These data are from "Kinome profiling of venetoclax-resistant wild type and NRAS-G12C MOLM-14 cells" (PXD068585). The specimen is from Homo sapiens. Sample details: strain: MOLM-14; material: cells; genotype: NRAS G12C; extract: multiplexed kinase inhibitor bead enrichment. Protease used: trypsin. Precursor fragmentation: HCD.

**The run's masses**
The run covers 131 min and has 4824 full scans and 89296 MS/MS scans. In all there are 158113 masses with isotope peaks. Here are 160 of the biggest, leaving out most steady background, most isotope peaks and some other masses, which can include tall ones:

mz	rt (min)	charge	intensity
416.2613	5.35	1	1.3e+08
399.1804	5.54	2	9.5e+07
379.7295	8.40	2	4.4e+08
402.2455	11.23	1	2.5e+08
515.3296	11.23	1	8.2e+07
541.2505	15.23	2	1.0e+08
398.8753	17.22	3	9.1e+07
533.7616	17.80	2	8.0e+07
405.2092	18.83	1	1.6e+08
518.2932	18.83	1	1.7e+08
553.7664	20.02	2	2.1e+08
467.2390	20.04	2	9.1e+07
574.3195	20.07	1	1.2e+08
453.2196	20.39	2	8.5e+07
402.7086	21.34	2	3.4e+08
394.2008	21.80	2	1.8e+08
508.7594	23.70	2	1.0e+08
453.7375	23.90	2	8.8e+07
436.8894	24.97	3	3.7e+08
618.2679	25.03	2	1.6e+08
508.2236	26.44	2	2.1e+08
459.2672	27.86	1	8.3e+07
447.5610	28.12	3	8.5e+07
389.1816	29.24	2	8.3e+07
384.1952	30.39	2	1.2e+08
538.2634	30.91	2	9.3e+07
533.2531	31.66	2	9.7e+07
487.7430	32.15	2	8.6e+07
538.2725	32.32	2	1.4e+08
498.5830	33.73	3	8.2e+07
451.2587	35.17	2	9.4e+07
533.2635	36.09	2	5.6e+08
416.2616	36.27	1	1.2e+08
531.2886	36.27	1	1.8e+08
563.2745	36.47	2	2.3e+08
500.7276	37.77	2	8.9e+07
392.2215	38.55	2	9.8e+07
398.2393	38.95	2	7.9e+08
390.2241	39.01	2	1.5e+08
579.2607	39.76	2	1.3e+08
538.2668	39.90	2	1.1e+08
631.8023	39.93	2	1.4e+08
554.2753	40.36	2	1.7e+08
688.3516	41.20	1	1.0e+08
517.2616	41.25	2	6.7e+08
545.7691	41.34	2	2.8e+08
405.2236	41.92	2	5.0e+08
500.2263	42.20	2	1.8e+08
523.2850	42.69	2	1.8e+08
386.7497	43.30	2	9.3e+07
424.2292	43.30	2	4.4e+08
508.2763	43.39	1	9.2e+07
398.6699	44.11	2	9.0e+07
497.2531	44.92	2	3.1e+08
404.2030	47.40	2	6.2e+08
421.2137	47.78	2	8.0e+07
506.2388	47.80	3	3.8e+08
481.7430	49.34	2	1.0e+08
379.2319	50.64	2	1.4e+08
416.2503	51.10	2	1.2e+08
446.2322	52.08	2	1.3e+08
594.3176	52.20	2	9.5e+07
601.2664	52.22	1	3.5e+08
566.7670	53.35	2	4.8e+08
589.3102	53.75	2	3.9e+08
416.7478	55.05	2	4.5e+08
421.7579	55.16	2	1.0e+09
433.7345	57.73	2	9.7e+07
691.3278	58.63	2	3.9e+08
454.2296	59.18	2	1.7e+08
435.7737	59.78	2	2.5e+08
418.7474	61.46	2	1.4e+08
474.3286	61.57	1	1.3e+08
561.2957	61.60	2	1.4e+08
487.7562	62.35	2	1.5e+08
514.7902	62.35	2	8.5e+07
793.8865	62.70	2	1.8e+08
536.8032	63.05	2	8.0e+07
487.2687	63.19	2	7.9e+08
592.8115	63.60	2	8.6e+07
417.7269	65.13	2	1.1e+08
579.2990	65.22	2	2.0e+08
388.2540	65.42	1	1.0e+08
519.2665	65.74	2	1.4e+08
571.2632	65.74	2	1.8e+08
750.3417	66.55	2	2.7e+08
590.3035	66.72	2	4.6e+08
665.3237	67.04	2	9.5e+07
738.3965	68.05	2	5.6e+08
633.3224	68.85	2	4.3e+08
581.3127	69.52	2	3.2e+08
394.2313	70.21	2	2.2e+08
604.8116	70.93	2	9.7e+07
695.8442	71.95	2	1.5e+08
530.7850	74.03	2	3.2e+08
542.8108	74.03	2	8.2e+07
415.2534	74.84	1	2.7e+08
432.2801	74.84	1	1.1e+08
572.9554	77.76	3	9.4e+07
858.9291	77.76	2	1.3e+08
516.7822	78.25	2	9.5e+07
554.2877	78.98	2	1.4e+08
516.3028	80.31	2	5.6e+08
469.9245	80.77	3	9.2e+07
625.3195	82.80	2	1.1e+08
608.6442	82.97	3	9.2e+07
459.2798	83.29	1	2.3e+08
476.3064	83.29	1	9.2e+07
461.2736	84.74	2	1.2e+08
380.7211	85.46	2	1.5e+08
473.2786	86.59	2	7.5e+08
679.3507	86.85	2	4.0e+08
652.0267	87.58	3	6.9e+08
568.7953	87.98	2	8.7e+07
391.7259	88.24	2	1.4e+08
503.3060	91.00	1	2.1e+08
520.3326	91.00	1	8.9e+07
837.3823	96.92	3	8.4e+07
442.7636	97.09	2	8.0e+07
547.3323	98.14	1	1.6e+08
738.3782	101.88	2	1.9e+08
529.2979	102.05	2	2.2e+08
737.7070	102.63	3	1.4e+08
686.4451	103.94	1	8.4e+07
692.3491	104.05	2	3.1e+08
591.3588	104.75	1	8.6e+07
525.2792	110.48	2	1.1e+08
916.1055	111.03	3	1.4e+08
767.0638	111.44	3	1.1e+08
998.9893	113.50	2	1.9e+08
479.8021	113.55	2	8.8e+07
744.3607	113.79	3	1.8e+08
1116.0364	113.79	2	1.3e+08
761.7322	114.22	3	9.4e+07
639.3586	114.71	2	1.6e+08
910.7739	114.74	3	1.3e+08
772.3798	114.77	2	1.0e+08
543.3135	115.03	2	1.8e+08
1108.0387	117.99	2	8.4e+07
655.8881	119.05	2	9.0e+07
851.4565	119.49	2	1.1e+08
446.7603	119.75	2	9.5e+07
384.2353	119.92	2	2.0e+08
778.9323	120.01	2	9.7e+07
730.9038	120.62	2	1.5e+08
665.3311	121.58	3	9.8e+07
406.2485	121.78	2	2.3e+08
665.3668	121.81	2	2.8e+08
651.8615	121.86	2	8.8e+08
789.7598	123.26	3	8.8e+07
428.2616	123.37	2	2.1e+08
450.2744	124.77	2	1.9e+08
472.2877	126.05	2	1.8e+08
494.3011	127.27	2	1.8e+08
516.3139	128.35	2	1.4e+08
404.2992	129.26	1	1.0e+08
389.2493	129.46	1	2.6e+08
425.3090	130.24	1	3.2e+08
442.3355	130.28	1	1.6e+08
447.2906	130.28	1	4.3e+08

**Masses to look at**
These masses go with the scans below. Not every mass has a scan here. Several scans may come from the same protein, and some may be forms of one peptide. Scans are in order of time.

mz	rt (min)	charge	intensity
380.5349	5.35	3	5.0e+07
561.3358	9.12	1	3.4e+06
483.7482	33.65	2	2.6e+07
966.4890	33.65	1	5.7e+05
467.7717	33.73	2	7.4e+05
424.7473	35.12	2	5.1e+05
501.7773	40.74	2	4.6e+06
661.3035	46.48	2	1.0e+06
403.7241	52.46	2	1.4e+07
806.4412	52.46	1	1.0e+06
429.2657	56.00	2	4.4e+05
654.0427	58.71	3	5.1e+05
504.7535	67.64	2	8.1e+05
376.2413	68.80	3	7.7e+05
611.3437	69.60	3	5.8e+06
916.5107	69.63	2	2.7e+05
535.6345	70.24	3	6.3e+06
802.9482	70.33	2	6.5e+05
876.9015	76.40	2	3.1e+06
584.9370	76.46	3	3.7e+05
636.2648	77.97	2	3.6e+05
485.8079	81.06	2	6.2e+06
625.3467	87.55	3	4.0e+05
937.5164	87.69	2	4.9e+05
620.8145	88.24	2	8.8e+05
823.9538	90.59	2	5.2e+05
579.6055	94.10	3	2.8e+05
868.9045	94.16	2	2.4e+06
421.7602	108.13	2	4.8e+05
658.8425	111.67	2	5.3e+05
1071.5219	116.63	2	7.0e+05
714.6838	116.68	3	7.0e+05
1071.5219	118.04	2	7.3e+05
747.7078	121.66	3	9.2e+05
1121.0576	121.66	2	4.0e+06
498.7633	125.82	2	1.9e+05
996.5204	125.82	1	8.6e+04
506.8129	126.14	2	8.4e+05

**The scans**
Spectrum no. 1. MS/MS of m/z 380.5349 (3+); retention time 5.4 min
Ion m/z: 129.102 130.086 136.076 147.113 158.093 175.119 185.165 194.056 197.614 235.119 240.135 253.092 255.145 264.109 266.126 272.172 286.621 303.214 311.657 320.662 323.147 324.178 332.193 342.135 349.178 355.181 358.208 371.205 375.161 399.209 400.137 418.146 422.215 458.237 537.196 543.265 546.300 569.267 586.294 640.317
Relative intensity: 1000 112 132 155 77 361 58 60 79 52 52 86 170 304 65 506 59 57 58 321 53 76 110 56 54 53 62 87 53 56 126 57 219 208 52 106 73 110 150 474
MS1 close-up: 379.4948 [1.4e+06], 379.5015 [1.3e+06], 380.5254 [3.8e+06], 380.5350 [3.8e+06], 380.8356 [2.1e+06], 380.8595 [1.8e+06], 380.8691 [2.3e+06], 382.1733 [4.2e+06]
Top hit: NGSLKPGSSHR (prob. 0.90)
Source protein: Tyrosine-protein kinase BTK (BTK, Q06187)
Assigned peaks: 158.093 [y1-NH3], 175.119 [y1], 311.657 [y6-H2O++], 320.662 [y6++], 399.209 [y3], 543.265 [y5], 640.317 [y6]

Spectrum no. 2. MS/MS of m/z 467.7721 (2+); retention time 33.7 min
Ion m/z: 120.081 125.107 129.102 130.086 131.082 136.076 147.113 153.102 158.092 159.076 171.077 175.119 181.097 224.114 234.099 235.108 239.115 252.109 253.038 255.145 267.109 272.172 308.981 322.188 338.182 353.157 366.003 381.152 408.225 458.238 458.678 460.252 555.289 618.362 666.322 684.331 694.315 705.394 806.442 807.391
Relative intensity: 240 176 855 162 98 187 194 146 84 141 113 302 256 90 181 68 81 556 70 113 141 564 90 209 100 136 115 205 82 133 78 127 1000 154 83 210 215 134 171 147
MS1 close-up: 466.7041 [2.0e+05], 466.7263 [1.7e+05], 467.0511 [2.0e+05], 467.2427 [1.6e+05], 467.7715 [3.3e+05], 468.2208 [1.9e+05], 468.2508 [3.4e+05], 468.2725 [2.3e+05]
Top hit: KTSPLNFK (prob. 0.90)
Source protein: Tyrosine-protein kinase BTK (BTK, Q06187)
Assigned peaks: 120.081 [F immonium], 129.102 [y1-H2O], 130.086 [y1-NH3], 147.113 [y1], 408.225 [y3], 618.362 [y5], 705.394 [y6], 806.442 [y7]

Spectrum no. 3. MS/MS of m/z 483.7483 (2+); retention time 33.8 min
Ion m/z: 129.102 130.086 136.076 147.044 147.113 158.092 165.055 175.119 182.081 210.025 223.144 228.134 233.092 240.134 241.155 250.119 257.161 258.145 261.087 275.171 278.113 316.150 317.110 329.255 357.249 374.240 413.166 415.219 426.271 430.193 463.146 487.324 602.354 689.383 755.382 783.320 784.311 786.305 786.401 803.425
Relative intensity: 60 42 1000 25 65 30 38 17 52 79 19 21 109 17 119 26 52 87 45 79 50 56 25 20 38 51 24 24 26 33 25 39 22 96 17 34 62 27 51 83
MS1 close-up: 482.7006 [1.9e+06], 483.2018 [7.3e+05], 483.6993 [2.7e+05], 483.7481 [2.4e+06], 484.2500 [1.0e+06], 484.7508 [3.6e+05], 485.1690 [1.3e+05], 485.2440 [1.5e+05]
Top hit: YNSDLVQK (prob. 0.99)
Source protein: Tyrosine-protein kinase BTK (BTK, Q06187)
Assigned peaks: 129.102 [y1-H2O], 130.086 [y1-NH3], 136.076 [Y immonium], 147.113 [y1], 228.134 [internal-VQ], 250.119 [a2], 257.161 [y2-H2O], 258.145 [y2-NH3], 261.087 [b2-NH3], 275.171 [y2], 278.113 [b2], 316.150 [internal-SDL], 317.110 [internal-NSD], 374.240 [y3], 415.219 [internal-SDLV], 430.193 [internal-NSDL], 463.146 [b4-NH3], 487.324 [y4], 602.354 [y5], 689.383 [y6], 786.401 [y7-NH3], 803.425 [y7]

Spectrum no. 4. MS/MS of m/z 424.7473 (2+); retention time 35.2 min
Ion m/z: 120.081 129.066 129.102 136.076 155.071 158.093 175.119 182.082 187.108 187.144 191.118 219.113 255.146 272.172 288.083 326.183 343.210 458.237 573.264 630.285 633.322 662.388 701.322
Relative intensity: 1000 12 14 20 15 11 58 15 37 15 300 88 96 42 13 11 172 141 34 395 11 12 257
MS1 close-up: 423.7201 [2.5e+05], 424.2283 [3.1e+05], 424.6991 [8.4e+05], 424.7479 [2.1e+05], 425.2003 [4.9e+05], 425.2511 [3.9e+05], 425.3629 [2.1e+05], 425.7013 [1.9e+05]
Top hit: KPLPPEPA (prob. 0.30) or another sequence or form (prob. 0.70)
Source protein: Tyrosine-protein kinase BTK (BTK, Q06187), if the peptide is right
Assigned peaks: 187.108 [y2], 662.388 [b6]

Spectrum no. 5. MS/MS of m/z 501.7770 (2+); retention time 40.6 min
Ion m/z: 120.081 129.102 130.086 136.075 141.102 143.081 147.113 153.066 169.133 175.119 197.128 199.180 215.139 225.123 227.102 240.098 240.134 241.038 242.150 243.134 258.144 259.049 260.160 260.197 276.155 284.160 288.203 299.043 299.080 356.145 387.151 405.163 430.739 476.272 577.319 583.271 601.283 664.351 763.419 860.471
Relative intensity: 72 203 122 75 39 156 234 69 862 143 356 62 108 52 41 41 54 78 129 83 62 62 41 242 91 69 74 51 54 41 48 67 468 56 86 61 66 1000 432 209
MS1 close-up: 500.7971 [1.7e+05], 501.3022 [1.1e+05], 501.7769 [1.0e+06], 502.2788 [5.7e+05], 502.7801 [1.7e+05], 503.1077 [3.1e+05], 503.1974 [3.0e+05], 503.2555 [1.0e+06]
Top hit: AAPVSTSELK (prob. 0.99)
Source protein: Tyrosine-protein kinase BTK (BTK, Q06187)
Assigned peaks: 129.102 [y1-H2O], 130.086 [y1-NH3], 143.081 [b2], 147.113 [y1], 169.133 [internal-PV-CO], 197.128 [internal-PV], 215.139 [internal-EL-CO], 225.123 [internal-EL-H2O], 240.134 [b3], 243.134 [internal-EL], 260.197 [y2], 284.160 [internal-PVS], 405.163 [internal-STSE], 430.739 [y8++], 476.272 [y4], 577.319 [y5], 601.283 [internal-PVSTSE], 664.351 [y6], 763.419 [y7], 860.471 [y8]

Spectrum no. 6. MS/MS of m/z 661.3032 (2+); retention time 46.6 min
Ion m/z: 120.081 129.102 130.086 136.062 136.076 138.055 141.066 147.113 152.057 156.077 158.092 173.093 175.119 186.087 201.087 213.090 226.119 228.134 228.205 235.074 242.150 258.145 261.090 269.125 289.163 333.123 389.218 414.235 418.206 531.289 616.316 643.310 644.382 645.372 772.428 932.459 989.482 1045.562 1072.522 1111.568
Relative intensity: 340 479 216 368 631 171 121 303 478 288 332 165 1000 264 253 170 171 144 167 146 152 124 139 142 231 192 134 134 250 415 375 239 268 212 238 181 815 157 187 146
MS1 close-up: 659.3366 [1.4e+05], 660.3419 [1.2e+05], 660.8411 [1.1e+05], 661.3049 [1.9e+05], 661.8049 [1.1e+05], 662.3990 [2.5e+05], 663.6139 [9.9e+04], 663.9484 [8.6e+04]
Top hit: NAM[Oxidation]GC[Carbamidomethyl]QILENR (prob. 0.99)
Source protein: Tyrosine-protein kinase BTK (BTK, Q06187)
Assigned peaks: 158.092 [a2], 175.119 [y1], 186.087 [b2], 269.125 [b3-CH4SO], 289.163 [y2], 333.123 [b3], 418.206 [y3], 531.289 [y4], 772.428 [y6], 932.459 [y7], 989.482 [y8], 1072.522 [y9-CH4SO]

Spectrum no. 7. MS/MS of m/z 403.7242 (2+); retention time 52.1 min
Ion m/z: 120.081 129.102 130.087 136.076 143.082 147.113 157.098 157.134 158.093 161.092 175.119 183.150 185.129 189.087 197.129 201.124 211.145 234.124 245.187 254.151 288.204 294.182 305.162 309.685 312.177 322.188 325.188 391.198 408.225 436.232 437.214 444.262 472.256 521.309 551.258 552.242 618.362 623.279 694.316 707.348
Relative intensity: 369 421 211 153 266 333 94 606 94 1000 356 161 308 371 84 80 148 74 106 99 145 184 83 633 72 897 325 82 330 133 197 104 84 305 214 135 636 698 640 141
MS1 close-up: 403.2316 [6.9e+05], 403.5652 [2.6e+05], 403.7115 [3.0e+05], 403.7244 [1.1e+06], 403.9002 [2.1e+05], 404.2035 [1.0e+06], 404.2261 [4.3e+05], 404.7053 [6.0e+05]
Relative to scan 2, this peptide measures about 128.10 Da lighter. Recurring here: that scan's y1, y3 and y5.
Top hit: TSPLNFK (prob. 0.99)
Source protein: Tyrosine-protein kinase BTK (BTK, Q06187)
Assigned peaks: 120.081 [F immonium], 129.102 [y1-H2O], 130.087 [y1-NH3], 147.113 [y1], 161.092 [a2], 189.087 [b2], 294.182 [y2], 309.685 [y5++], 325.188 [internal-PLN], 391.198 [y3-NH3], 408.225 [y3], 472.256 [internal-PLNF], 521.309 [y4], 618.362 [y5]

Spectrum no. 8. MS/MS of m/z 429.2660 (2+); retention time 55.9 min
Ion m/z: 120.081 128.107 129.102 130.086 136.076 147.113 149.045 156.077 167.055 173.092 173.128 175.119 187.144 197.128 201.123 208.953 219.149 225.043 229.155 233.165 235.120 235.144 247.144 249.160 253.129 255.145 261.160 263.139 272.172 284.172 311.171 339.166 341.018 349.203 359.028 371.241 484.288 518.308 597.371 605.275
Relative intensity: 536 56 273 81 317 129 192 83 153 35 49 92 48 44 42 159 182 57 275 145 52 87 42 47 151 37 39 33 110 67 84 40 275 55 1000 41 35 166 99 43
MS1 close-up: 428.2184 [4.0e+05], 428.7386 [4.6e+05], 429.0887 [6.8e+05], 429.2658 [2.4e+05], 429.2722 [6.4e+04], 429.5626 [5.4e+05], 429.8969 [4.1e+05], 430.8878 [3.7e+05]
Top hit: FLLTVHK (prob. 0.45) or another sequence or form (prob. 0.55)
Source protein: Tyrosine-protein kinase BTK (BTK, Q06187), if the peptide is right
Assigned peaks: 120.081 [F immonium], 129.102 [y1-H2O], 130.086 [y1-NH3], 147.113 [y1], 233.165 [a2], 261.160 [b2], 284.172 [y2], 484.288 [y4], 597.371 [y5]

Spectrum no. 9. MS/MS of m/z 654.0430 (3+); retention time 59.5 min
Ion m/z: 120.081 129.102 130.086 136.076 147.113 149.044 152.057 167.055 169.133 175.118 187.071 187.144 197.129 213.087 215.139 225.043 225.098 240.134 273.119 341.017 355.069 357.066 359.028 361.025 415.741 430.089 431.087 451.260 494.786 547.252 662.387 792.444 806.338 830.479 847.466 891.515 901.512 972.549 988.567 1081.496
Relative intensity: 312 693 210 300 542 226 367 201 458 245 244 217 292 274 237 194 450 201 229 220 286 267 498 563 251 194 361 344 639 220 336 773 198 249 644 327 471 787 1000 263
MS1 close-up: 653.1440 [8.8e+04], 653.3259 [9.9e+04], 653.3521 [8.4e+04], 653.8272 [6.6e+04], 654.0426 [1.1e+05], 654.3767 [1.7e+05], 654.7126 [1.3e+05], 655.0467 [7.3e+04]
Top hit: KPLPPEPAAAPVSTSELKK (prob. 0.90)
Source protein: Tyrosine-protein kinase BTK (BTK, Q06187)
Assigned peaks: 129.102 [y1-H2O], 130.086 [y1-NH3], 147.113 [y1], 169.133 [internal-PV-CO], 197.129 [internal-PV], 240.134 [internal-PAA], 415.741 [b8++], 451.260 [b9++], 494.786 [y9++], 662.387 [b6], 792.444 [y7], 830.479 [b8], 891.515 [y8], 901.512 [b9], 972.549 [b10], 988.567 [y9]

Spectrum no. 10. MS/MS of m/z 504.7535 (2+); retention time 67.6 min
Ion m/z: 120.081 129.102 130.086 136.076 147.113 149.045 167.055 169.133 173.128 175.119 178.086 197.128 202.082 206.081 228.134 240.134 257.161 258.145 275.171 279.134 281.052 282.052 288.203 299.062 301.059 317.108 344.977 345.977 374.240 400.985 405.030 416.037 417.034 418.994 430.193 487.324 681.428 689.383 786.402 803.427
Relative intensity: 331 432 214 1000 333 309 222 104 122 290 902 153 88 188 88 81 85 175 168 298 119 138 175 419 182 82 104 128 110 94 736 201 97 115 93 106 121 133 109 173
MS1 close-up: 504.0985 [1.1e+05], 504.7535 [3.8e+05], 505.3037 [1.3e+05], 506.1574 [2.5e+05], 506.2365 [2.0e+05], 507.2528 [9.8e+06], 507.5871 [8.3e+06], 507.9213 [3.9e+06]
Relative to scan 3, the neutral mass is about 42.01 Da heavier. Recurring here: scan 3's y1, y2, y3, y4, y6 and y7.
Top hit: [Acetyl]-YNSDLVQK (prob. 0.90)
Source protein: Tyrosine-protein kinase BTK (BTK, Q06187)
Assigned peaks: 129.102 [y1-H2O], 130.086 [y1-NH3], 136.076 [Y immonium], 147.113 [y1], 178.086 [a1], 202.082 [internal-NS], 206.081 [b1], 228.134 [internal-VQ], 257.161 [y2-H2O], 258.145 [y2-NH3], 275.171 [y2], 317.108 [internal-NSD], 374.240 [y3], 430.193 [internal-NSDL], 487.324 [y4], 689.383 [y6], 786.402 [y7-NH3], 803.427 [y7]

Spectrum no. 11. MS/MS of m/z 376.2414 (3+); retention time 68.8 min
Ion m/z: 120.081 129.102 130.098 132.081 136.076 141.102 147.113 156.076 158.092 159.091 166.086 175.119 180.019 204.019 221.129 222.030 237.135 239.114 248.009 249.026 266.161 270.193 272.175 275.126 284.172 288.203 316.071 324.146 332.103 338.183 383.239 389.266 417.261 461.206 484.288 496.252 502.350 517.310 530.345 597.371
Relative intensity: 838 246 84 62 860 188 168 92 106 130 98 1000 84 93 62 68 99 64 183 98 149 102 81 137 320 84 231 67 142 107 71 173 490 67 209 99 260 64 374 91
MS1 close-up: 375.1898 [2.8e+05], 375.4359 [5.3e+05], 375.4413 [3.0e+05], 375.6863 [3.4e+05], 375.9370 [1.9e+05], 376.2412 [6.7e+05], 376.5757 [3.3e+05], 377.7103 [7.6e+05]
Top hit: RLFLLTVHK (prob. 0.99)
Source protein: Tyrosine-protein kinase BTK (BTK, Q06187)
Assigned peaks: 120.081 [F immonium], 129.102 [y1-H2O], 147.113 [y1], 266.161 [y2-H2O], 270.193 [b2], 284.172 [y2], 338.183 [internal-TVH], 383.239 [y3], 389.266 [a3], 417.261 [b3], 484.288 [y4], 502.350 [a4], 530.345 [b4], 597.371 [y5]

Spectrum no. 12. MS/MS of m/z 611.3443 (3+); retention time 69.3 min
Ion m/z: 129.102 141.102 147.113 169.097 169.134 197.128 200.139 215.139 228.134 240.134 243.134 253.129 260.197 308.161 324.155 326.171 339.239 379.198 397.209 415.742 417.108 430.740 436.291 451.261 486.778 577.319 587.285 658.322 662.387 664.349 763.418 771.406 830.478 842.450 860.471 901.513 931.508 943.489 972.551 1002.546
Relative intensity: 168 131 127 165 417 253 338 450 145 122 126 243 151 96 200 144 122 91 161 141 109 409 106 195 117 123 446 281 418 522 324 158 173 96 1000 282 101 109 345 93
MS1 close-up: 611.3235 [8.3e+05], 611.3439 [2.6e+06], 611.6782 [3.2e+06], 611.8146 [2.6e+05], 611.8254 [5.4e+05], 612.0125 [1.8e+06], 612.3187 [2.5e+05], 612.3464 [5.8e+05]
Compared with scan 9, the neutral mass is about 128.10 Da lighter. The peaks in common include that scan's b6, b8, b8++, b9, b9++, b10 and y1. Shifted by that mass, divided by the ion's charge: that scan's y7 to 664.349 (y6 here), y8 to 763.418 (y7 here), y9 to 860.471 (y8 here), y9++ to 430.740 (y8++ here).
Top hit: KPLPPEPAAAPVSTSELK (prob. 0.99)
Source protein: Tyrosine-protein kinase BTK (BTK, Q06187)
Assigned peaks: 129.102 [y1-H2O], 141.102 [internal-PA-CO], 147.113 [y1], 169.097 [internal-PA], 169.134 [internal-PV-CO], 197.128 [internal-PV], 215.139 [internal-EL-CO], 240.134 [internal-PAA], 243.134 [internal-EL], 260.197 [y2], 324.155 [internal-PPE], 339.239 [b3], 415.742 [b8++], 430.740 [y8++], 436.291 [b4], 451.261 [b9++], 486.778 [b10++], 577.319 [y5], 662.387 [b6], 664.349 [y6], 763.418 [y7], 830.478 [b8], 860.471 [y8], 901.513 [b9], 931.508 [y9], 972.551 [b10], 1002.546 [y10]

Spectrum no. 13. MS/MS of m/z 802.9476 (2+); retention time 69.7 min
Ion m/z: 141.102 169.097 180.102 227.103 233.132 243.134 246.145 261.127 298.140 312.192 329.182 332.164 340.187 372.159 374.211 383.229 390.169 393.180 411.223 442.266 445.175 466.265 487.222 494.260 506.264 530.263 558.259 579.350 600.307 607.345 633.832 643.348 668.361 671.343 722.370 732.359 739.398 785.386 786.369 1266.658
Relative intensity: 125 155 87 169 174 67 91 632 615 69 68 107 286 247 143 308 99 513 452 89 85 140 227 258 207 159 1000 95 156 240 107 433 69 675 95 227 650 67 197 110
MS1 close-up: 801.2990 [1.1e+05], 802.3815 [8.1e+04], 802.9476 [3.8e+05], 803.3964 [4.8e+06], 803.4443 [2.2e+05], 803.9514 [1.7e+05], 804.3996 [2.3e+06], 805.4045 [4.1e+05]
Top hit: KPLPPTPEEDQILK (prob. 0.60) or another sequence or form (prob. 0.40)
Source protein: Tyrosine-protein kinase BTK (BTK, Q06187), if the peptide is right
Assigned peaks: 633.832 [y11++], 1266.658 [y11]

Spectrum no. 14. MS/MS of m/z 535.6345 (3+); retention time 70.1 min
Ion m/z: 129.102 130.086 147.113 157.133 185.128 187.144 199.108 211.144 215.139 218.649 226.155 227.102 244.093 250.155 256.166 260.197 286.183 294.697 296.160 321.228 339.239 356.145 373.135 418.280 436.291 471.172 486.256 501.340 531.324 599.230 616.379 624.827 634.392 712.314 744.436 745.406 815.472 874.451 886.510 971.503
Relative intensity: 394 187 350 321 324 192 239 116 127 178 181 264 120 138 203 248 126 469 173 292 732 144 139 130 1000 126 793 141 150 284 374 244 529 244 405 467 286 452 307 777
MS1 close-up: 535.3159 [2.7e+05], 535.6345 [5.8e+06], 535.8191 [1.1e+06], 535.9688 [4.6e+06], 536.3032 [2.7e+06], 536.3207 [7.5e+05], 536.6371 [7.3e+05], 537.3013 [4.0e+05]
Top hit: KPLPPTPEEDQILK (prob. 0.99)
Source protein: Tyrosine-protein kinase BTK (BTK, Q06187)
Assigned peaks: 129.102 [y1-H2O], 130.086 [y1-NH3], 147.113 [y1], 187.144 [y3++], 199.108 [internal-PT], 211.144 [internal-PL], 218.649 [b4++], 226.155 [b2], 227.102 [internal-PE], 244.093 [internal-DQ], 260.197 [y2], 296.160 [internal-PPT], 321.228 [b3-H2O], 339.239 [b3], 356.145 [internal-PEE], 373.135 [internal-EDQ], 418.280 [b4-H2O], 436.291 [b4], 471.172 [internal-PEED], 486.256 [y8++], 501.340 [y4], 599.230 [internal-PEEDQ], 616.379 [b6-H2O], 624.827 [y11-H2O++], 634.392 [b6], 712.314 [internal-PEEDQI], 745.406 [y6], 874.451 [y7], 971.503 [y8]

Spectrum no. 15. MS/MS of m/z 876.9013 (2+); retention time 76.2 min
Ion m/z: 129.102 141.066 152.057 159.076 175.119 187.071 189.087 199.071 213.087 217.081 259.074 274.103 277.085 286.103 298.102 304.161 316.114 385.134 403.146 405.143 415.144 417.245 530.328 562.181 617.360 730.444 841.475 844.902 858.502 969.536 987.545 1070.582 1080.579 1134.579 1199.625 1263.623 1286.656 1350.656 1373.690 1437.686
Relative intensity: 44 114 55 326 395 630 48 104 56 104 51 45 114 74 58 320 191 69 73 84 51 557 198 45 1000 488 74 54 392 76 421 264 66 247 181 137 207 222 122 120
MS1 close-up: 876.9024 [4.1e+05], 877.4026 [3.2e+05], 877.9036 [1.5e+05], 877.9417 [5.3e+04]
Top hit: GEESSEM[Oxidation]EQISIIER (prob. 0.99)
Source protein: Tyrosine-protein kinase BTK (BTK, Q06187)
Assigned peaks: 159.076 [a2], 175.119 [y1], 187.071 [b2], 189.087 [internal-ES-CO], 199.071 [internal-ES-H2O], 217.081 [internal-ES], 259.074 [internal-EM[Oxidation]-H2O], 277.085 [internal-EM[Oxidation]], 298.102 [b3-H2O], 304.161 [y2], 316.114 [b3], 385.134 [b4-H2O], 403.146 [b4], 405.143 [internal-M[Oxidation]EQ], 417.245 [y3], 530.328 [y4], 617.360 [y5], 730.444 [y6], 841.475 [y7-NH3], 844.902 [precursor-CH4SO++], 858.502 [y7], 969.536 [y8-H2O], 987.545 [y8], 1070.582 [y9-CH4SO], 1134.579 [y9], 1199.625 [y10-CH4SO], 1263.623 [y10], 1286.656 [y11-CH4SO], 1350.656 [y11], 1373.690 [y12-CH4SO], 1437.686 [y12]

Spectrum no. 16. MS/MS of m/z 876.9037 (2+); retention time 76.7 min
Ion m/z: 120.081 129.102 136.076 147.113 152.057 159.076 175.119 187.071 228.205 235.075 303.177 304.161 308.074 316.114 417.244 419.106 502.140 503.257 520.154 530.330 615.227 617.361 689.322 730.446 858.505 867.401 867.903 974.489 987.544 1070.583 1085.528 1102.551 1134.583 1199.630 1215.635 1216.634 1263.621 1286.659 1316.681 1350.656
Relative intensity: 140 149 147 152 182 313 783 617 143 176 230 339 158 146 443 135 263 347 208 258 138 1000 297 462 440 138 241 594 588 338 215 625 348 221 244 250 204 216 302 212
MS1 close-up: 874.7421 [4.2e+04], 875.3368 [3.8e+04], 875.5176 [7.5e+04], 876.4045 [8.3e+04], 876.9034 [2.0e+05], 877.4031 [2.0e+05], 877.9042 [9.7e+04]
The same precursor as scan 15. Shared peaks include that scan's y4, y5, y6, y7, y8, y9, y10 and y11.
Top hit: GEESSEM[Oxidation]EQISIIER (prob. 0.99)
Source protein: Tyrosine-protein kinase BTK (BTK, Q06187)
Assigned peaks: 159.076 [a2], 175.119 [y1], 187.071 [b2], 304.161 [y2], 316.114 [b3], 417.244 [y3], 530.330 [y4], 617.361 [y5], 730.446 [y6], 858.505 [y7], 867.903 [precursor-H2O++], 987.544 [y8], 1070.583 [y9-CH4SO], 1134.583 [y9], 1199.630 [y10-CH4SO], 1263.621 [y10], 1286.659 [y11-CH4SO], 1350.656 [y11]

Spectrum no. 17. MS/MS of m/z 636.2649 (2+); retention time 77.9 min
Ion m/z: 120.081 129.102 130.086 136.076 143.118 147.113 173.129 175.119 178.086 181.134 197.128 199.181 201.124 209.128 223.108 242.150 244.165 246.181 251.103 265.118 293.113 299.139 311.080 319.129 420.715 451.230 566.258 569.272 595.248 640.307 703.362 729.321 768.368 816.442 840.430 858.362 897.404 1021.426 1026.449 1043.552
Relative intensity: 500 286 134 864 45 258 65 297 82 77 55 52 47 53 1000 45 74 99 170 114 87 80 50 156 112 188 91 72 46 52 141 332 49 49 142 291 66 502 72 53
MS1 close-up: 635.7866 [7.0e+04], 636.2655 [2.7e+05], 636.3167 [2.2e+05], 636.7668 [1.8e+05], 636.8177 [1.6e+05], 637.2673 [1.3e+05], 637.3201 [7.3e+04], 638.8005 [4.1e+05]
Top hit: SYYEYDFER (prob. 0.99)
Source protein: Tyrosine-protein kinase BTK (BTK, Q06187)
Assigned peaks: 120.081 [F immonium], 136.076 [Y immonium], 175.119 [y1], 223.108 [a2], 251.103 [b2], 265.118 [internal-YE-CO], 293.113 [internal-YE], 451.230 [y3], 566.258 [y4], 729.321 [y5], 858.362 [y6], 1021.426 [y7]

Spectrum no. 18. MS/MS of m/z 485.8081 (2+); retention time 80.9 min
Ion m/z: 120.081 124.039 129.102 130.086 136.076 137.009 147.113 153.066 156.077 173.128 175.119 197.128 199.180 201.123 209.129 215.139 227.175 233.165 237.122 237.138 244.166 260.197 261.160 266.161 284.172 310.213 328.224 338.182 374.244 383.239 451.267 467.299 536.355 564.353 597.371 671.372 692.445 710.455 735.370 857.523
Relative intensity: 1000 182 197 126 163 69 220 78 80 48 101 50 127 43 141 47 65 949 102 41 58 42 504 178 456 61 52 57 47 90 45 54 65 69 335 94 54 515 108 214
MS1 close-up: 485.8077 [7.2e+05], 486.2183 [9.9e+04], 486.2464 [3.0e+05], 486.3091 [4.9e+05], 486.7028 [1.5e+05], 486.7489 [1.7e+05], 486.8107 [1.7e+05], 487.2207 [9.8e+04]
Relative to scan 11, the neutral mass is about 156.10 Da lighter. The peaks in common include scan 11's y1, y2, y3 and y5. Shifted by that mass: scan 11's b3 to 261.160 (b2 here), b4 to 374.244 (b3 here).
Top hit: LFLLTVHK (prob. 0.99)
Source protein: Tyrosine-protein kinase BTK (BTK, Q06187)
Assigned peaks: 120.081 [F immonium], 129.102 [y1-H2O], 130.086 [y1-NH3], 147.113 [y1], 173.128 [internal-TV-CO], 197.128 [internal-LT-H2O], 199.180 [internal-LL-CO], 201.123 [internal-TV], 215.139 [internal-LT], 227.175 [internal-LL], 233.165 [a2], 261.160 [b2], 266.161 [y2-H2O], 284.172 [y2], 310.213 [internal-LLT-H2O], 328.224 [internal-LLT], 338.182 [internal-TVH], 374.244 [b3], 383.239 [y3], 451.267 [internal-LTVH], 597.371 [y5], 692.445 [y6-H2O], 710.455 [y6], 857.523 [y7]

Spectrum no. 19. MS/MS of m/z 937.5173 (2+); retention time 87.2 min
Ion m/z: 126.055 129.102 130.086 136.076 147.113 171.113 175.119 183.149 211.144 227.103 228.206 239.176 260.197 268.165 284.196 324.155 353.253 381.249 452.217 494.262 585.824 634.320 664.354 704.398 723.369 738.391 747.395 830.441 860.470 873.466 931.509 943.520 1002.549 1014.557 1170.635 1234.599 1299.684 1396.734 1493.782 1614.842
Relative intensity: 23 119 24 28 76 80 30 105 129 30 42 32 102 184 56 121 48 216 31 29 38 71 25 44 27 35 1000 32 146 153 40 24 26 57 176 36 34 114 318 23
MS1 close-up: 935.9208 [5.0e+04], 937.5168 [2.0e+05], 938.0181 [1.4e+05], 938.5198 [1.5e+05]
Relative to scan 12, this peptide measures about 42.01 Da heavier. Recurring here: scan 12's y1, y2, y6, y8, y9 and y10. Moved by the same mass: that scan's b3 to 381.249, b6 to 704.398, b9 to 943.520, b10 to 1014.557.
Top hit: [Acetyl]-KPLPPEPAAAPVSTSELK (prob. 0.65) or another sequence or form (prob. 0.35)
Source protein: Tyrosine-protein kinase BTK (BTK, Q06187), if the peptide is right
Assigned peaks: 129.102 [y1-H2O], 130.086 [y1-NH3], 147.113 [y1], 171.113 [b1], 183.149 [internal-PL-CO], 211.144 [internal-PL], 227.103 [internal-PE], 260.197 [y2], 268.165 [b2], 324.155 [internal-PPE], 353.253 [a3], 381.249 [b3], 585.824 [y12++], 664.354 [y6], 704.398 [b6], 738.391 [y15-H2O++], 747.395 [y15++], 860.470 [y8], 931.509 [y9], 943.520 [b9], 1002.549 [y10], 1014.557 [b10], 1170.635 [y12], 1299.684 [y13], 1396.734 [y14], 1493.782 [y15], 1614.842 [b16]

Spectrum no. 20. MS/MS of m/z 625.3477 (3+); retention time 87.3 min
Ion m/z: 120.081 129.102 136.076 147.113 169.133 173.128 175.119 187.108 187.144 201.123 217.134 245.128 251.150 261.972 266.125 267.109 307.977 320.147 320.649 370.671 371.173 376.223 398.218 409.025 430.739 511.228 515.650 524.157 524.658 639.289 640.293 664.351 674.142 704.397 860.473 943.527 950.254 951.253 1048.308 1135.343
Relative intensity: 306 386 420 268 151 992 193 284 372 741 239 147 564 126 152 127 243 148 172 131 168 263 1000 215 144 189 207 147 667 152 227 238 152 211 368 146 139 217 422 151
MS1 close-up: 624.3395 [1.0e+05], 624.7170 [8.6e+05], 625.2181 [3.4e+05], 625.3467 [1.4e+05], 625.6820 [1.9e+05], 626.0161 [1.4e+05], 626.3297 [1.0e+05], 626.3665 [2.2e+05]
Top hit: no confident match

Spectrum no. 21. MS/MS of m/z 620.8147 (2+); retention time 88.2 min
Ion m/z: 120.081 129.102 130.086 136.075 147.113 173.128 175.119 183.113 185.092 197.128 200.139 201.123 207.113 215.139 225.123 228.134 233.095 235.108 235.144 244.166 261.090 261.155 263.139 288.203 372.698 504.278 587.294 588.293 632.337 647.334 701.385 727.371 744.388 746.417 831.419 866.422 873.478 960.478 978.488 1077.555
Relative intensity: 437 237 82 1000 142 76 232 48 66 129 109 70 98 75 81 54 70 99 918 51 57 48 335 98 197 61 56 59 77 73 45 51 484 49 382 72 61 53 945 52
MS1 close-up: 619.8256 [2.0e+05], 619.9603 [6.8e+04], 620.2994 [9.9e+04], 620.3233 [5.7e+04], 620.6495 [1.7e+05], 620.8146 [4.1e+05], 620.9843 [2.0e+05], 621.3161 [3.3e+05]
Top hit: YVFSPTEELR (prob. 0.99)
Source protein: Tyrosine-protein kinase BTK (BTK, Q06187)
Assigned peaks: 120.081 [F immonium], 136.075 [Y immonium], 175.119 [y1], 185.092 [internal-SP], 207.113 [internal-FS-CO], 235.108 [internal-FS], 235.144 [a2], 263.139 [b2], 288.203 [y2], 372.698 [y6++], 647.334 [y5], 744.388 [y6], 831.419 [y7], 960.478 [y8-H2O], 978.488 [y8], 1077.555 [y9]

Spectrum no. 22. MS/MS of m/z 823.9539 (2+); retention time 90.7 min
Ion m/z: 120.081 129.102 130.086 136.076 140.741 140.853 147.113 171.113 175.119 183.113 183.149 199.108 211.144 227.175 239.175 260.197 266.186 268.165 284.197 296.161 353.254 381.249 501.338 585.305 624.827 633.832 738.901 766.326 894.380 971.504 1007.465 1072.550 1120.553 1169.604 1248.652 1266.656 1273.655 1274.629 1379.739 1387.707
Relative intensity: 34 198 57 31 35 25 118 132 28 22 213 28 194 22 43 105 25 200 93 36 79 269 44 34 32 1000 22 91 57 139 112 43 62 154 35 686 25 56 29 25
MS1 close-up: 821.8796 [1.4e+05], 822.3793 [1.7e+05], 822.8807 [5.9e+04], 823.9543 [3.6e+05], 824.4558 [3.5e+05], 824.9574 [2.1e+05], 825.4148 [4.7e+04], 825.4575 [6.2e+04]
Against scan 14, the neutral mass is about 42.01 Da heavier. The peaks in common include that scan's y1, y2, y4 and y8. Moved by the same mass: that scan's b2 to 268.165, b3 to 381.249.
Top hit: [Acetyl]-KPLPPTPEEDQILK (prob. 0.85) or another sequence or form (prob. 0.15)
Source protein: Tyrosine-protein kinase BTK (BTK, Q06187)
Assigned peaks: 129.102 [y1-H2O], 130.086 [y1-NH3], 147.113 [y1], 171.113 [b1], 183.149 [internal-PL-CO], 199.108 [internal-PT], 211.144 [internal-PL], 227.175 [internal-IL], 260.197 [y2], 268.165 [b2], 296.161 [internal-PPT], 353.254 [a3], 381.249 [b3], 501.338 [y4], 585.305 [y10++], 624.827 [y11-H2O++], 633.832 [y11++], 738.901 [y13++], 971.504 [y8], 1072.550 [y9], 1169.604 [y10], 1248.652 [y11-H2O], 1266.656 [y11], 1274.629 [b11], 1379.739 [y12], 1387.707 [b12]

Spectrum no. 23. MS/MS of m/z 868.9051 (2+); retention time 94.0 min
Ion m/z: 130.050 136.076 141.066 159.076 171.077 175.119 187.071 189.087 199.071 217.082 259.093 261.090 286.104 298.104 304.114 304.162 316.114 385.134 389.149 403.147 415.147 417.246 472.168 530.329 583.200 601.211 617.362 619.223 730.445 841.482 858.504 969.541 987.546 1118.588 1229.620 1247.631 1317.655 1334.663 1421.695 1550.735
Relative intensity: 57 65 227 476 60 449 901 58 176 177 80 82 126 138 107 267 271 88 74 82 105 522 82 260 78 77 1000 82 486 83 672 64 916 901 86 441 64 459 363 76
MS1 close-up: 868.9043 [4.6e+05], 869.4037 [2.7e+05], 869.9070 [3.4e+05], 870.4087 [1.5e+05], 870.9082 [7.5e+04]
Against scan 15, the neutral mass is about 15.99 Da lighter. The peaks in common include that scan's y1, y2, y3, y4, y5, y6, y7 and y8. Moved by the same mass: that scan's y9 to 1118.588, y10 to 1247.631, y11 to 1334.663, y12 to 1421.695.
Top hit: GEESSEMEQISIIER (prob. 0.99)
Source protein: Tyrosine-protein kinase BTK (BTK, Q06187)
Assigned peaks: 159.076 [a2], 175.119 [y1], 187.071 [b2], 189.087 [internal-ES-CO], 199.071 [internal-ES-H2O], 217.082 [internal-ES], 259.093 [internal-EE], 261.090 [internal-EM], 286.104 [internal-ESS-H2O], 298.104 [b3-H2O], 304.114 [internal-ESS], 304.162 [y2], 316.114 [b3], 385.134 [b4-H2O], 389.149 [internal-MEQ], 403.147 [b4], 417.246 [y3], 472.168 [b5-H2O], 530.329 [y4], 601.211 [b6-H2O], 617.362 [y5], 619.223 [b6], 730.445 [y6], 841.482 [y7-NH3], 858.504 [y7], 969.541 [y8-H2O], 987.546 [y8], 1118.588 [y9], 1229.620 [y10-H2O], 1247.631 [y10], 1334.663 [y11], 1421.695 [y12], 1550.735 [y13]

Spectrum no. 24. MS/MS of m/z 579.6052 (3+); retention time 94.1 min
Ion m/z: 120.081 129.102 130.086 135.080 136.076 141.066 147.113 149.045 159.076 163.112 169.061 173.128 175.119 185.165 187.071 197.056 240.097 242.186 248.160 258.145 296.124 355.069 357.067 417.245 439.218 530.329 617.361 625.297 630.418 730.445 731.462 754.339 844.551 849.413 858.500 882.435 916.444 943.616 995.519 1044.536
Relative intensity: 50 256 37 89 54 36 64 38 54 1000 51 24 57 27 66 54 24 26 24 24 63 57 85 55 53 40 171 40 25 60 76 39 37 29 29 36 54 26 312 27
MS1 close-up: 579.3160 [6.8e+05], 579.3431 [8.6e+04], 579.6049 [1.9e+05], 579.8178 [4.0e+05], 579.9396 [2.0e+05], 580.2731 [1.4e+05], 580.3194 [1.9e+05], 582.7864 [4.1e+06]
The same neutral mass as scan 23, in a different charge state and at about the same time. Shared peaks include scan 23's b2, y1, y3, y4, y5, y6 and y7.
Top hit: GEESSEMEQISIIER (prob. 0.99)
Source protein: Tyrosine-protein kinase BTK (BTK, Q06187)
Assigned peaks: 159.076 [a2], 169.061 [b2-H2O], 175.119 [y1], 187.071 [b2], 417.245 [y3], 530.329 [y4], 617.361 [y5], 730.445 [y6], 858.500 [y7]

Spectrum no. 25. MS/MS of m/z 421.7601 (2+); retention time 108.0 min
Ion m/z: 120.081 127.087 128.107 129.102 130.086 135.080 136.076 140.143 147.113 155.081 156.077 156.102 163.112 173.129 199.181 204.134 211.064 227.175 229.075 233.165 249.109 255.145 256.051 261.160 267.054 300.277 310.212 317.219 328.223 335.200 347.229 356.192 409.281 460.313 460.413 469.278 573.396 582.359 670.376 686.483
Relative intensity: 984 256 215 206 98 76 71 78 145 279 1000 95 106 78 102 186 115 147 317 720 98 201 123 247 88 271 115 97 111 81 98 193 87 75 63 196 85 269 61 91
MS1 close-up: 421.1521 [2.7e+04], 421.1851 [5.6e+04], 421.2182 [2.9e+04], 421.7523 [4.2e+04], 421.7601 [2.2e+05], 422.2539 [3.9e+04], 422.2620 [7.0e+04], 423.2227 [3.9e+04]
Compared with scan 18, the neutral mass is about 128.10 Da lighter. Recurring here: that scan's b2. Shifted by that mass: scan 18's y2 to 156.077 (y1 here), y3 to 255.145 (y2 here), y5 to 469.278 (y4 here), y6 to 582.359 (y5 here).
Top hit: LFLLTVH (prob. 0.99)
Source protein: Tyrosine-protein kinase BTK (BTK, Q06187)
Assigned peaks: 120.081 [F immonium], 156.077 [y1], 199.181 [internal-LL-CO], 227.175 [internal-LL], 233.165 [a2], 255.145 [y2], 261.160 [b2], 310.212 [internal-LLT-H2O], 328.223 [internal-LLT], 356.192 [y3], 469.278 [y4], 582.359 [y5]

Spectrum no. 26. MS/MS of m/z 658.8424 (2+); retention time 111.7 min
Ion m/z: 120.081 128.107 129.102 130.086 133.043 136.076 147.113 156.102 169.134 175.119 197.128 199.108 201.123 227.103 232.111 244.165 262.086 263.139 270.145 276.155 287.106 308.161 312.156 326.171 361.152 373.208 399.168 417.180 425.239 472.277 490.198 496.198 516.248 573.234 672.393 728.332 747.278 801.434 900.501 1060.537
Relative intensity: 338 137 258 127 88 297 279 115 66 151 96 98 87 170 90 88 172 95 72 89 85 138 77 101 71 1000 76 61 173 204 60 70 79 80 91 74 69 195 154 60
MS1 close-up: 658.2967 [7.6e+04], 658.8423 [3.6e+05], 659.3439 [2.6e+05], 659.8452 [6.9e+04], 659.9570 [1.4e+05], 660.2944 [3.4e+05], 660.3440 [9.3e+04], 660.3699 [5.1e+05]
Top hit: [Acetyl]-ITC[Carbamidomethyl]VETVVPEK (prob. 0.90)
Source protein: Tyrosine-protein kinase BTK (BTK, Q06187)
Assigned peaks: 128.107 [a1], 129.102 [y1-H2O], 130.086 [y1-NH3], 133.043 [C(cam) immonium], 147.113 [y1], 156.102 [b1], 169.134 [internal-VP-CO], 197.128 [internal-VP], 199.108 [internal-PE-CO], 201.123 [internal-TV], 227.103 [internal-PE], 262.086 [internal-TC[Carbamidomethyl]], 276.155 [y2], 308.161 [internal-VPE-H2O], 326.171 [internal-VPE], 361.152 [internal-TC[Carbamidomethyl]V], 373.208 [y3], 399.168 [b3-H2O], 417.180 [b3], 425.239 [internal-VVPE], 472.277 [y4], 490.198 [internal-TC[Carbamidomethyl]VE], 516.248 [b4], 672.393 [y6], 728.332 [b6-H2O], 801.434 [y7], 900.501 [y8], 1060.537 [y9]

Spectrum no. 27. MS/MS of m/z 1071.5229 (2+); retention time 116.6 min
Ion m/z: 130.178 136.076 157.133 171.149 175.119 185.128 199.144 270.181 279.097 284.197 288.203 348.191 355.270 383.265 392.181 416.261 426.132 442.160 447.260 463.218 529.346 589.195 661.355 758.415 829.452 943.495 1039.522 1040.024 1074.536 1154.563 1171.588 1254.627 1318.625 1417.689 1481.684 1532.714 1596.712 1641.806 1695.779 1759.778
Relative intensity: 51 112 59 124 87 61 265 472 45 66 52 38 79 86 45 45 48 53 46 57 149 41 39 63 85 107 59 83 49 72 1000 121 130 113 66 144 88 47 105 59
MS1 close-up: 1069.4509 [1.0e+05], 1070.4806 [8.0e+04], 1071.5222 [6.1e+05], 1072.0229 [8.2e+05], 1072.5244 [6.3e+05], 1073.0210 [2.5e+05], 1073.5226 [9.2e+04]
Top hit: VVALYDYM[Oxidation]PMNANDLQLR (prob. 0.99)
Source protein: Tyrosine-protein kinase BTK (BTK, Q06187)
Assigned peaks: 136.076 [Y immonium], 157.133 [internal-AL-CO], 171.149 [a2], 175.119 [y1], 185.128 [internal-AL], 199.144 [b2], 270.181 [b3], 279.097 [internal-YD], 284.197 [internal-VAL], 288.203 [y2], 348.191 [internal-ALY], 355.270 [a4], 383.265 [b4], 392.181 [internal-LYD], 416.261 [y3], 426.132 [internal-DYM[Oxidation]], 442.160 [internal-YDY], 447.260 [internal-VALY], 463.218 [internal-ALYD], 529.346 [y4], 589.195 [internal-YDYM[Oxidation]], 661.355 [b6], 758.415 [y6], 829.452 [y7], 943.495 [y8], 1039.522 [precursor-CH4SO++], 1040.024 [precursor-CH4SO++ M+1], 1074.536 [y9], 1154.563 [y10-NH3], 1171.588 [y10], 1254.627 [y11-CH4SO], 1318.625 [y11], 1417.689 [y12-CH4SO], 1481.684 [y12], 1532.714 [y13-CH4SO], 1596.712 [y13], 1695.779 [y14-CH4SO], 1759.778 [y14]

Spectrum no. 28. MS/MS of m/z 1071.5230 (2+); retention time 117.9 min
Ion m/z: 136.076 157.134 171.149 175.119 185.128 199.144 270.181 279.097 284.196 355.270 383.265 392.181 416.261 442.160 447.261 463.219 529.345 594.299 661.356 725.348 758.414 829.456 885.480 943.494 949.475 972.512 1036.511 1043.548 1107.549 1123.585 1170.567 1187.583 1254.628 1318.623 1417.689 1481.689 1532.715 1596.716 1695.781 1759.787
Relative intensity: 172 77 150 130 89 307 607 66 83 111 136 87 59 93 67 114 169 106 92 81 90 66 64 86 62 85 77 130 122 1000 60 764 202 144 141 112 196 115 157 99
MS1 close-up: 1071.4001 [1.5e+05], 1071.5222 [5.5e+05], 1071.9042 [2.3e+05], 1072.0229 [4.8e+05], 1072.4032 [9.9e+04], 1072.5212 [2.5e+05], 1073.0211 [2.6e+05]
The same precursor as scan 27. A modification may sit on another residue here, which would move the fragments between the two sites. The peaks in common include that scan's y4, y6, y7, y8, y11, y12, y13 and y14.
Top hit: VVALYDYMPM[Oxidation]NANDLQLR (prob. 0.99)
Source protein: Tyrosine-protein kinase BTK (BTK, Q06187)
Assigned peaks: 136.076 [Y immonium], 157.134 [internal-AL-CO], 171.149 [a2], 175.119 [y1], 185.128 [internal-AL], 199.144 [b2], 270.181 [b3], 279.097 [internal-YD], 284.196 [internal-VAL], 355.270 [a4], 383.265 [b4], 392.181 [internal-LYD], 416.261 [y3], 442.160 [internal-YDY], 447.261 [internal-VALY], 463.219 [internal-ALYD], 529.345 [y4], 594.299 [y10++], 661.356 [b6], 758.414 [y6], 829.456 [y7], 943.494 [y8], 1123.585 [y10-CH4SO], 1170.567 [y10-NH3], 1187.583 [y10], 1254.628 [y11-CH4SO], 1318.623 [y11], 1417.689 [y12-CH4SO], 1481.689 [y12], 1532.715 [y13-CH4SO], 1596.716 [y13], 1695.781 [y14-CH4SO], 1759.787 [y14]

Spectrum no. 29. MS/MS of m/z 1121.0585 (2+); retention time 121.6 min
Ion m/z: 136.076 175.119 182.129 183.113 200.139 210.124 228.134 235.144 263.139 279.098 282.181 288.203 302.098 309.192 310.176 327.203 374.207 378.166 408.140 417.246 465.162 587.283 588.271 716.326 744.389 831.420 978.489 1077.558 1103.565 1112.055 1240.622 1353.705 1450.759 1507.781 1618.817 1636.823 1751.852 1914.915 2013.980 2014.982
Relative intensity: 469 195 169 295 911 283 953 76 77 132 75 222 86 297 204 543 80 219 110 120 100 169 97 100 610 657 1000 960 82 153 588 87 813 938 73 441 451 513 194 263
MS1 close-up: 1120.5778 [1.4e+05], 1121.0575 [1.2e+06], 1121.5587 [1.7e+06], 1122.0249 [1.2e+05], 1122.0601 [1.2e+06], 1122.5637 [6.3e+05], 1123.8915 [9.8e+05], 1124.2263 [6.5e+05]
Against scan 21, the neutral mass is about 1000.49 Da heavier. The peaks in common include scan 21's y1, y2, y6, y7, y8 and y9.
Top hit: QVVYDEGPLYVFSPTEELR (prob. 0.99)
Source protein: Tyrosine-protein kinase BTK (BTK, Q06187)
Assigned peaks: 136.076 [Y immonium], 175.119 [y1], 200.139 [a2], 210.124 [b2-H2O], 228.134 [b2], 235.144 [internal-VY-CO], 263.139 [internal-VY], 279.098 [internal-YD], 288.203 [y2], 302.098 [internal-DEG], 309.192 [b3-H2O], 310.176 [b3-NH3], 327.203 [b3], 374.207 [internal-PLY], 378.166 [internal-VYD], 408.140 [internal-YDE], 417.246 [y3], 465.162 [internal-YDEG], 587.283 [b5-H2O], 588.271 [b5-NH3], 716.326 [b6-H2O], 744.389 [y6], 831.420 [y7], 978.489 [y8], 1077.558 [y9], 1112.055 [precursor-H2O++], 1240.622 [y10], 1353.705 [y11], 1450.759 [y12], 1507.781 [y13], 1618.817 [y14-H2O], 1636.823 [y14], 1751.852 [y15], 1914.915 [y16], 2013.980 [y17], 2014.982 [y17 M+1]

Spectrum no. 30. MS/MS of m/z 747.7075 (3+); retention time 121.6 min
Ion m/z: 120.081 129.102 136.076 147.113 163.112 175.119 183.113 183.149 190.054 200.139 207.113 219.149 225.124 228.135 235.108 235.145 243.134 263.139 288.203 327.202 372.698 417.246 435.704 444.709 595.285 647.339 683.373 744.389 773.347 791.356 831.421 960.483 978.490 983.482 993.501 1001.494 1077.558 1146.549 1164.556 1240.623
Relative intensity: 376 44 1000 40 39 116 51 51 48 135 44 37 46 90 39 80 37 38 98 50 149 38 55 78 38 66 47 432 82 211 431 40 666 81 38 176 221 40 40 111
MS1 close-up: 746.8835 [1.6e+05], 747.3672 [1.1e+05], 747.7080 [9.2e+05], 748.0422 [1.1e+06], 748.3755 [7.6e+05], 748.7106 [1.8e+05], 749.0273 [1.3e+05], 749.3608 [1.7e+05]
Same neutral mass as scan 29, in a different charge state and at about the same time. Recurring here: scan 29's y1, y2, y3, y6, y7, y8, y9 and y10.
Top hit: QVVYDEGPLYVFSPTEELR (prob. 0.99)
Source protein: Tyrosine-protein kinase BTK (BTK, Q06187)
Assigned peaks: 120.081 [F immonium], 136.076 [Y immonium], 175.119 [y1], 200.139 [a2], 207.113 [internal-FS-CO], 225.124 [internal-EL-H2O], 228.135 [b2], 235.108 [internal-FS], 235.145 [internal-VY-CO], 243.134 [internal-EL], 263.139 [internal-VY], 288.203 [y2], 327.202 [b3], 372.698 [y6++], 417.246 [y3], 647.339 [y5], 744.389 [y6], 773.347 [b7-H2O], 791.356 [b7], 831.421 [y7], 960.483 [y8-H2O], 978.490 [y8], 983.482 [b9-H2O], 1001.494 [b9], 1077.558 [y9], 1146.549 [b10-H2O], 1164.556 [b10], 1240.623 [y10]

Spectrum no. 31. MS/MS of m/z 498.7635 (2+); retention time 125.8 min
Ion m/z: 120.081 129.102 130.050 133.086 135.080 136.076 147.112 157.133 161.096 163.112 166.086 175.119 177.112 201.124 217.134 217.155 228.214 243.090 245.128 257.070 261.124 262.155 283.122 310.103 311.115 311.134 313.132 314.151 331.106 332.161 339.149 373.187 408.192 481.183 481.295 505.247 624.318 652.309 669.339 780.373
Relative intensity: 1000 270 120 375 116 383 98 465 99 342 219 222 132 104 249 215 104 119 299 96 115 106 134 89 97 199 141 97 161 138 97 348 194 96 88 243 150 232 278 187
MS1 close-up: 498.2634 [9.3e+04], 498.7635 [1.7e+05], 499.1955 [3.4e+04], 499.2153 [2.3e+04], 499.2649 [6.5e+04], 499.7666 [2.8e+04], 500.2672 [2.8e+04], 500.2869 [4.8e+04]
Top hit: FPYPFQVV (prob. 0.95)
Source protein: Tyrosine-protein kinase BTK (BTK, Q06187)
Assigned peaks: 120.081 [F immonium], 136.076 [Y immonium], 217.134 [a2], 217.155 [y2], 245.128 [b2], 373.187 [internal-PFQ], 408.192 [b3], 505.247 [b4], 624.318 [a5], 652.309 [b5], 780.373 [b6]

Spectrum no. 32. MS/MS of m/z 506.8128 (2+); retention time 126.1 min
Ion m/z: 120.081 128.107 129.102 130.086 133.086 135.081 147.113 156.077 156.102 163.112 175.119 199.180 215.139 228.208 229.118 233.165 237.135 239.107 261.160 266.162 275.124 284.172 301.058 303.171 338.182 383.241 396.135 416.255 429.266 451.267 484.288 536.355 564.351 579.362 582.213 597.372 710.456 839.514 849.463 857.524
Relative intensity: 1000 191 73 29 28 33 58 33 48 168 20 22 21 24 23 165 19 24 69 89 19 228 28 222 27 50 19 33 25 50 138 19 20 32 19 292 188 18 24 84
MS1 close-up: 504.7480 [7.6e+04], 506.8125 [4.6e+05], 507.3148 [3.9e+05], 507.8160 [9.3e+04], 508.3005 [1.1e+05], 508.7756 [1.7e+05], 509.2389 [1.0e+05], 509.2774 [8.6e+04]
Against scan 18, this peptide measures about 42.01 Da heavier. Shared peaks include that scan's y1, y2, y3, y5, y6 and y7. Moved by the same mass: scan 18's b2 to 303.171, b3 to 416.255.
Top hit: [Acetyl]-LFLLTVHK (prob. 0.85) or another sequence or form (prob. 0.15)
Source protein: Tyrosine-protein kinase BTK (BTK, Q06187)
Assigned peaks: 120.081 [F immonium], 128.107 [a1], 129.102 [y1-H2O], 130.086 [y1-NH3], 147.113 [y1], 156.102 [b1], 215.139 [internal-LT], 233.165 [internal-FL-CO], 237.135 [internal-VH], 261.160 [internal-FL], 266.162 [y2-H2O], 284.172 [y2], 303.171 [b2], 338.182 [internal-TVH], 383.241 [y3], 416.255 [b3], 429.266 [y7++], 451.267 [internal-LTVH], 484.288 [y4], 579.362 [y5-H2O], 597.372 [y5], 710.456 [y6], 839.514 [y7-H2O], 857.524 [y7]

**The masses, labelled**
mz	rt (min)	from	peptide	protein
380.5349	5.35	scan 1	NGSLKPGSSHR	BTK
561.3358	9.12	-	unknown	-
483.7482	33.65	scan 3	YNSDLVQK	BTK
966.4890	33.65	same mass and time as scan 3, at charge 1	YNSDLVQK	BTK
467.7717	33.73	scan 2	KTSPLNFK	BTK
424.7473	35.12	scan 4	KPLPPEPA (only a guess)	BTK, if the peptide is right
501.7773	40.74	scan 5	AAPVSTSELK	BTK
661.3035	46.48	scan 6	NAM[Oxidation]GC[Carbamidomethyl]QILENR	BTK
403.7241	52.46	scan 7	TSPLNFK	BTK
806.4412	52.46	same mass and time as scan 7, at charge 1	TSPLNFK	BTK
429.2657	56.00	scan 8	FLLTVHK (only a guess)	BTK, if the peptide is right
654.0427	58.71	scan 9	KPLPPEPAAAPVSTSELKK	BTK
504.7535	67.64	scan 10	[Acetyl]-YNSDLVQK	BTK
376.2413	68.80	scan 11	RLFLLTVHK	BTK
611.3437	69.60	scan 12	KPLPPEPAAAPVSTSELK	BTK
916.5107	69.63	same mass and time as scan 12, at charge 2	KPLPPEPAAAPVSTSELK	BTK
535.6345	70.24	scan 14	KPLPPTPEEDQILK	BTK
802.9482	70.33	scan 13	KPLPPTPEEDQILK (uncertain)	BTK, if the peptide is right
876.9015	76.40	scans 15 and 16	GEESSEM[Oxidation]EQISIIER	BTK
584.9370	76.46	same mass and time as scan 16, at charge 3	GEESSEM[Oxidation]EQISIIER	BTK
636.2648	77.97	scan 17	SYYEYDFER	BTK
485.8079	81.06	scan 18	LFLLTVHK	BTK
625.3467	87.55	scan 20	unknown	-
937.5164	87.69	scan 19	[Acetyl]-KPLPPEPAAAPVSTSELK (uncertain)	BTK, if the peptide is right
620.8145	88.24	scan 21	YVFSPTEELR	BTK
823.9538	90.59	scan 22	[Acetyl]-KPLPPTPEEDQILK	BTK
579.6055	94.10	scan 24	GEESSEMEQISIIER	BTK
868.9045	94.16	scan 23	GEESSEMEQISIIER	BTK
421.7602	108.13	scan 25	LFLLTVH	BTK
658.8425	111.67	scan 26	[Acetyl]-ITC[Carbamidomethyl]VETVVPEK	BTK
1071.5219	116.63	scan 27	VVALYDYM[Oxidation]PMNANDLQLR	BTK
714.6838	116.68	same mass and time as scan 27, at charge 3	VVALYDYM[Oxidation]PMNANDLQLR	BTK
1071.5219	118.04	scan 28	VVALYDYMPM[Oxidation]NANDLQLR	BTK
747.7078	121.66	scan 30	QVVYDEGPLYVFSPTEELR	BTK
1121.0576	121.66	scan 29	QVVYDEGPLYVFSPTEELR	BTK
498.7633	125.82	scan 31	FPYPFQVV	BTK
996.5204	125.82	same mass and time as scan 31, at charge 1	FPYPFQVV	BTK
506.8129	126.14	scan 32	[Acetyl]-LFLLTVHK	BTK

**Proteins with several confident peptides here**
- Scans 1, 2, 3, 5, 6, 7, 9, 10, 11, 12, 14, 15, 16, 17, 18, 21, 22, 23, 24, 25, 26, 27, 28, 29, 30, 31 and 32: 19 peptides of Tyrosine-protein kinase BTK (BTK, Q06187). These scans cover residues 19-26, 28-36, 38-46, 61-71, 83-121, 134-141, 161-182 and 186-236 of its 659 residues. Scans 4, 8, 13 and 19 may belong here too.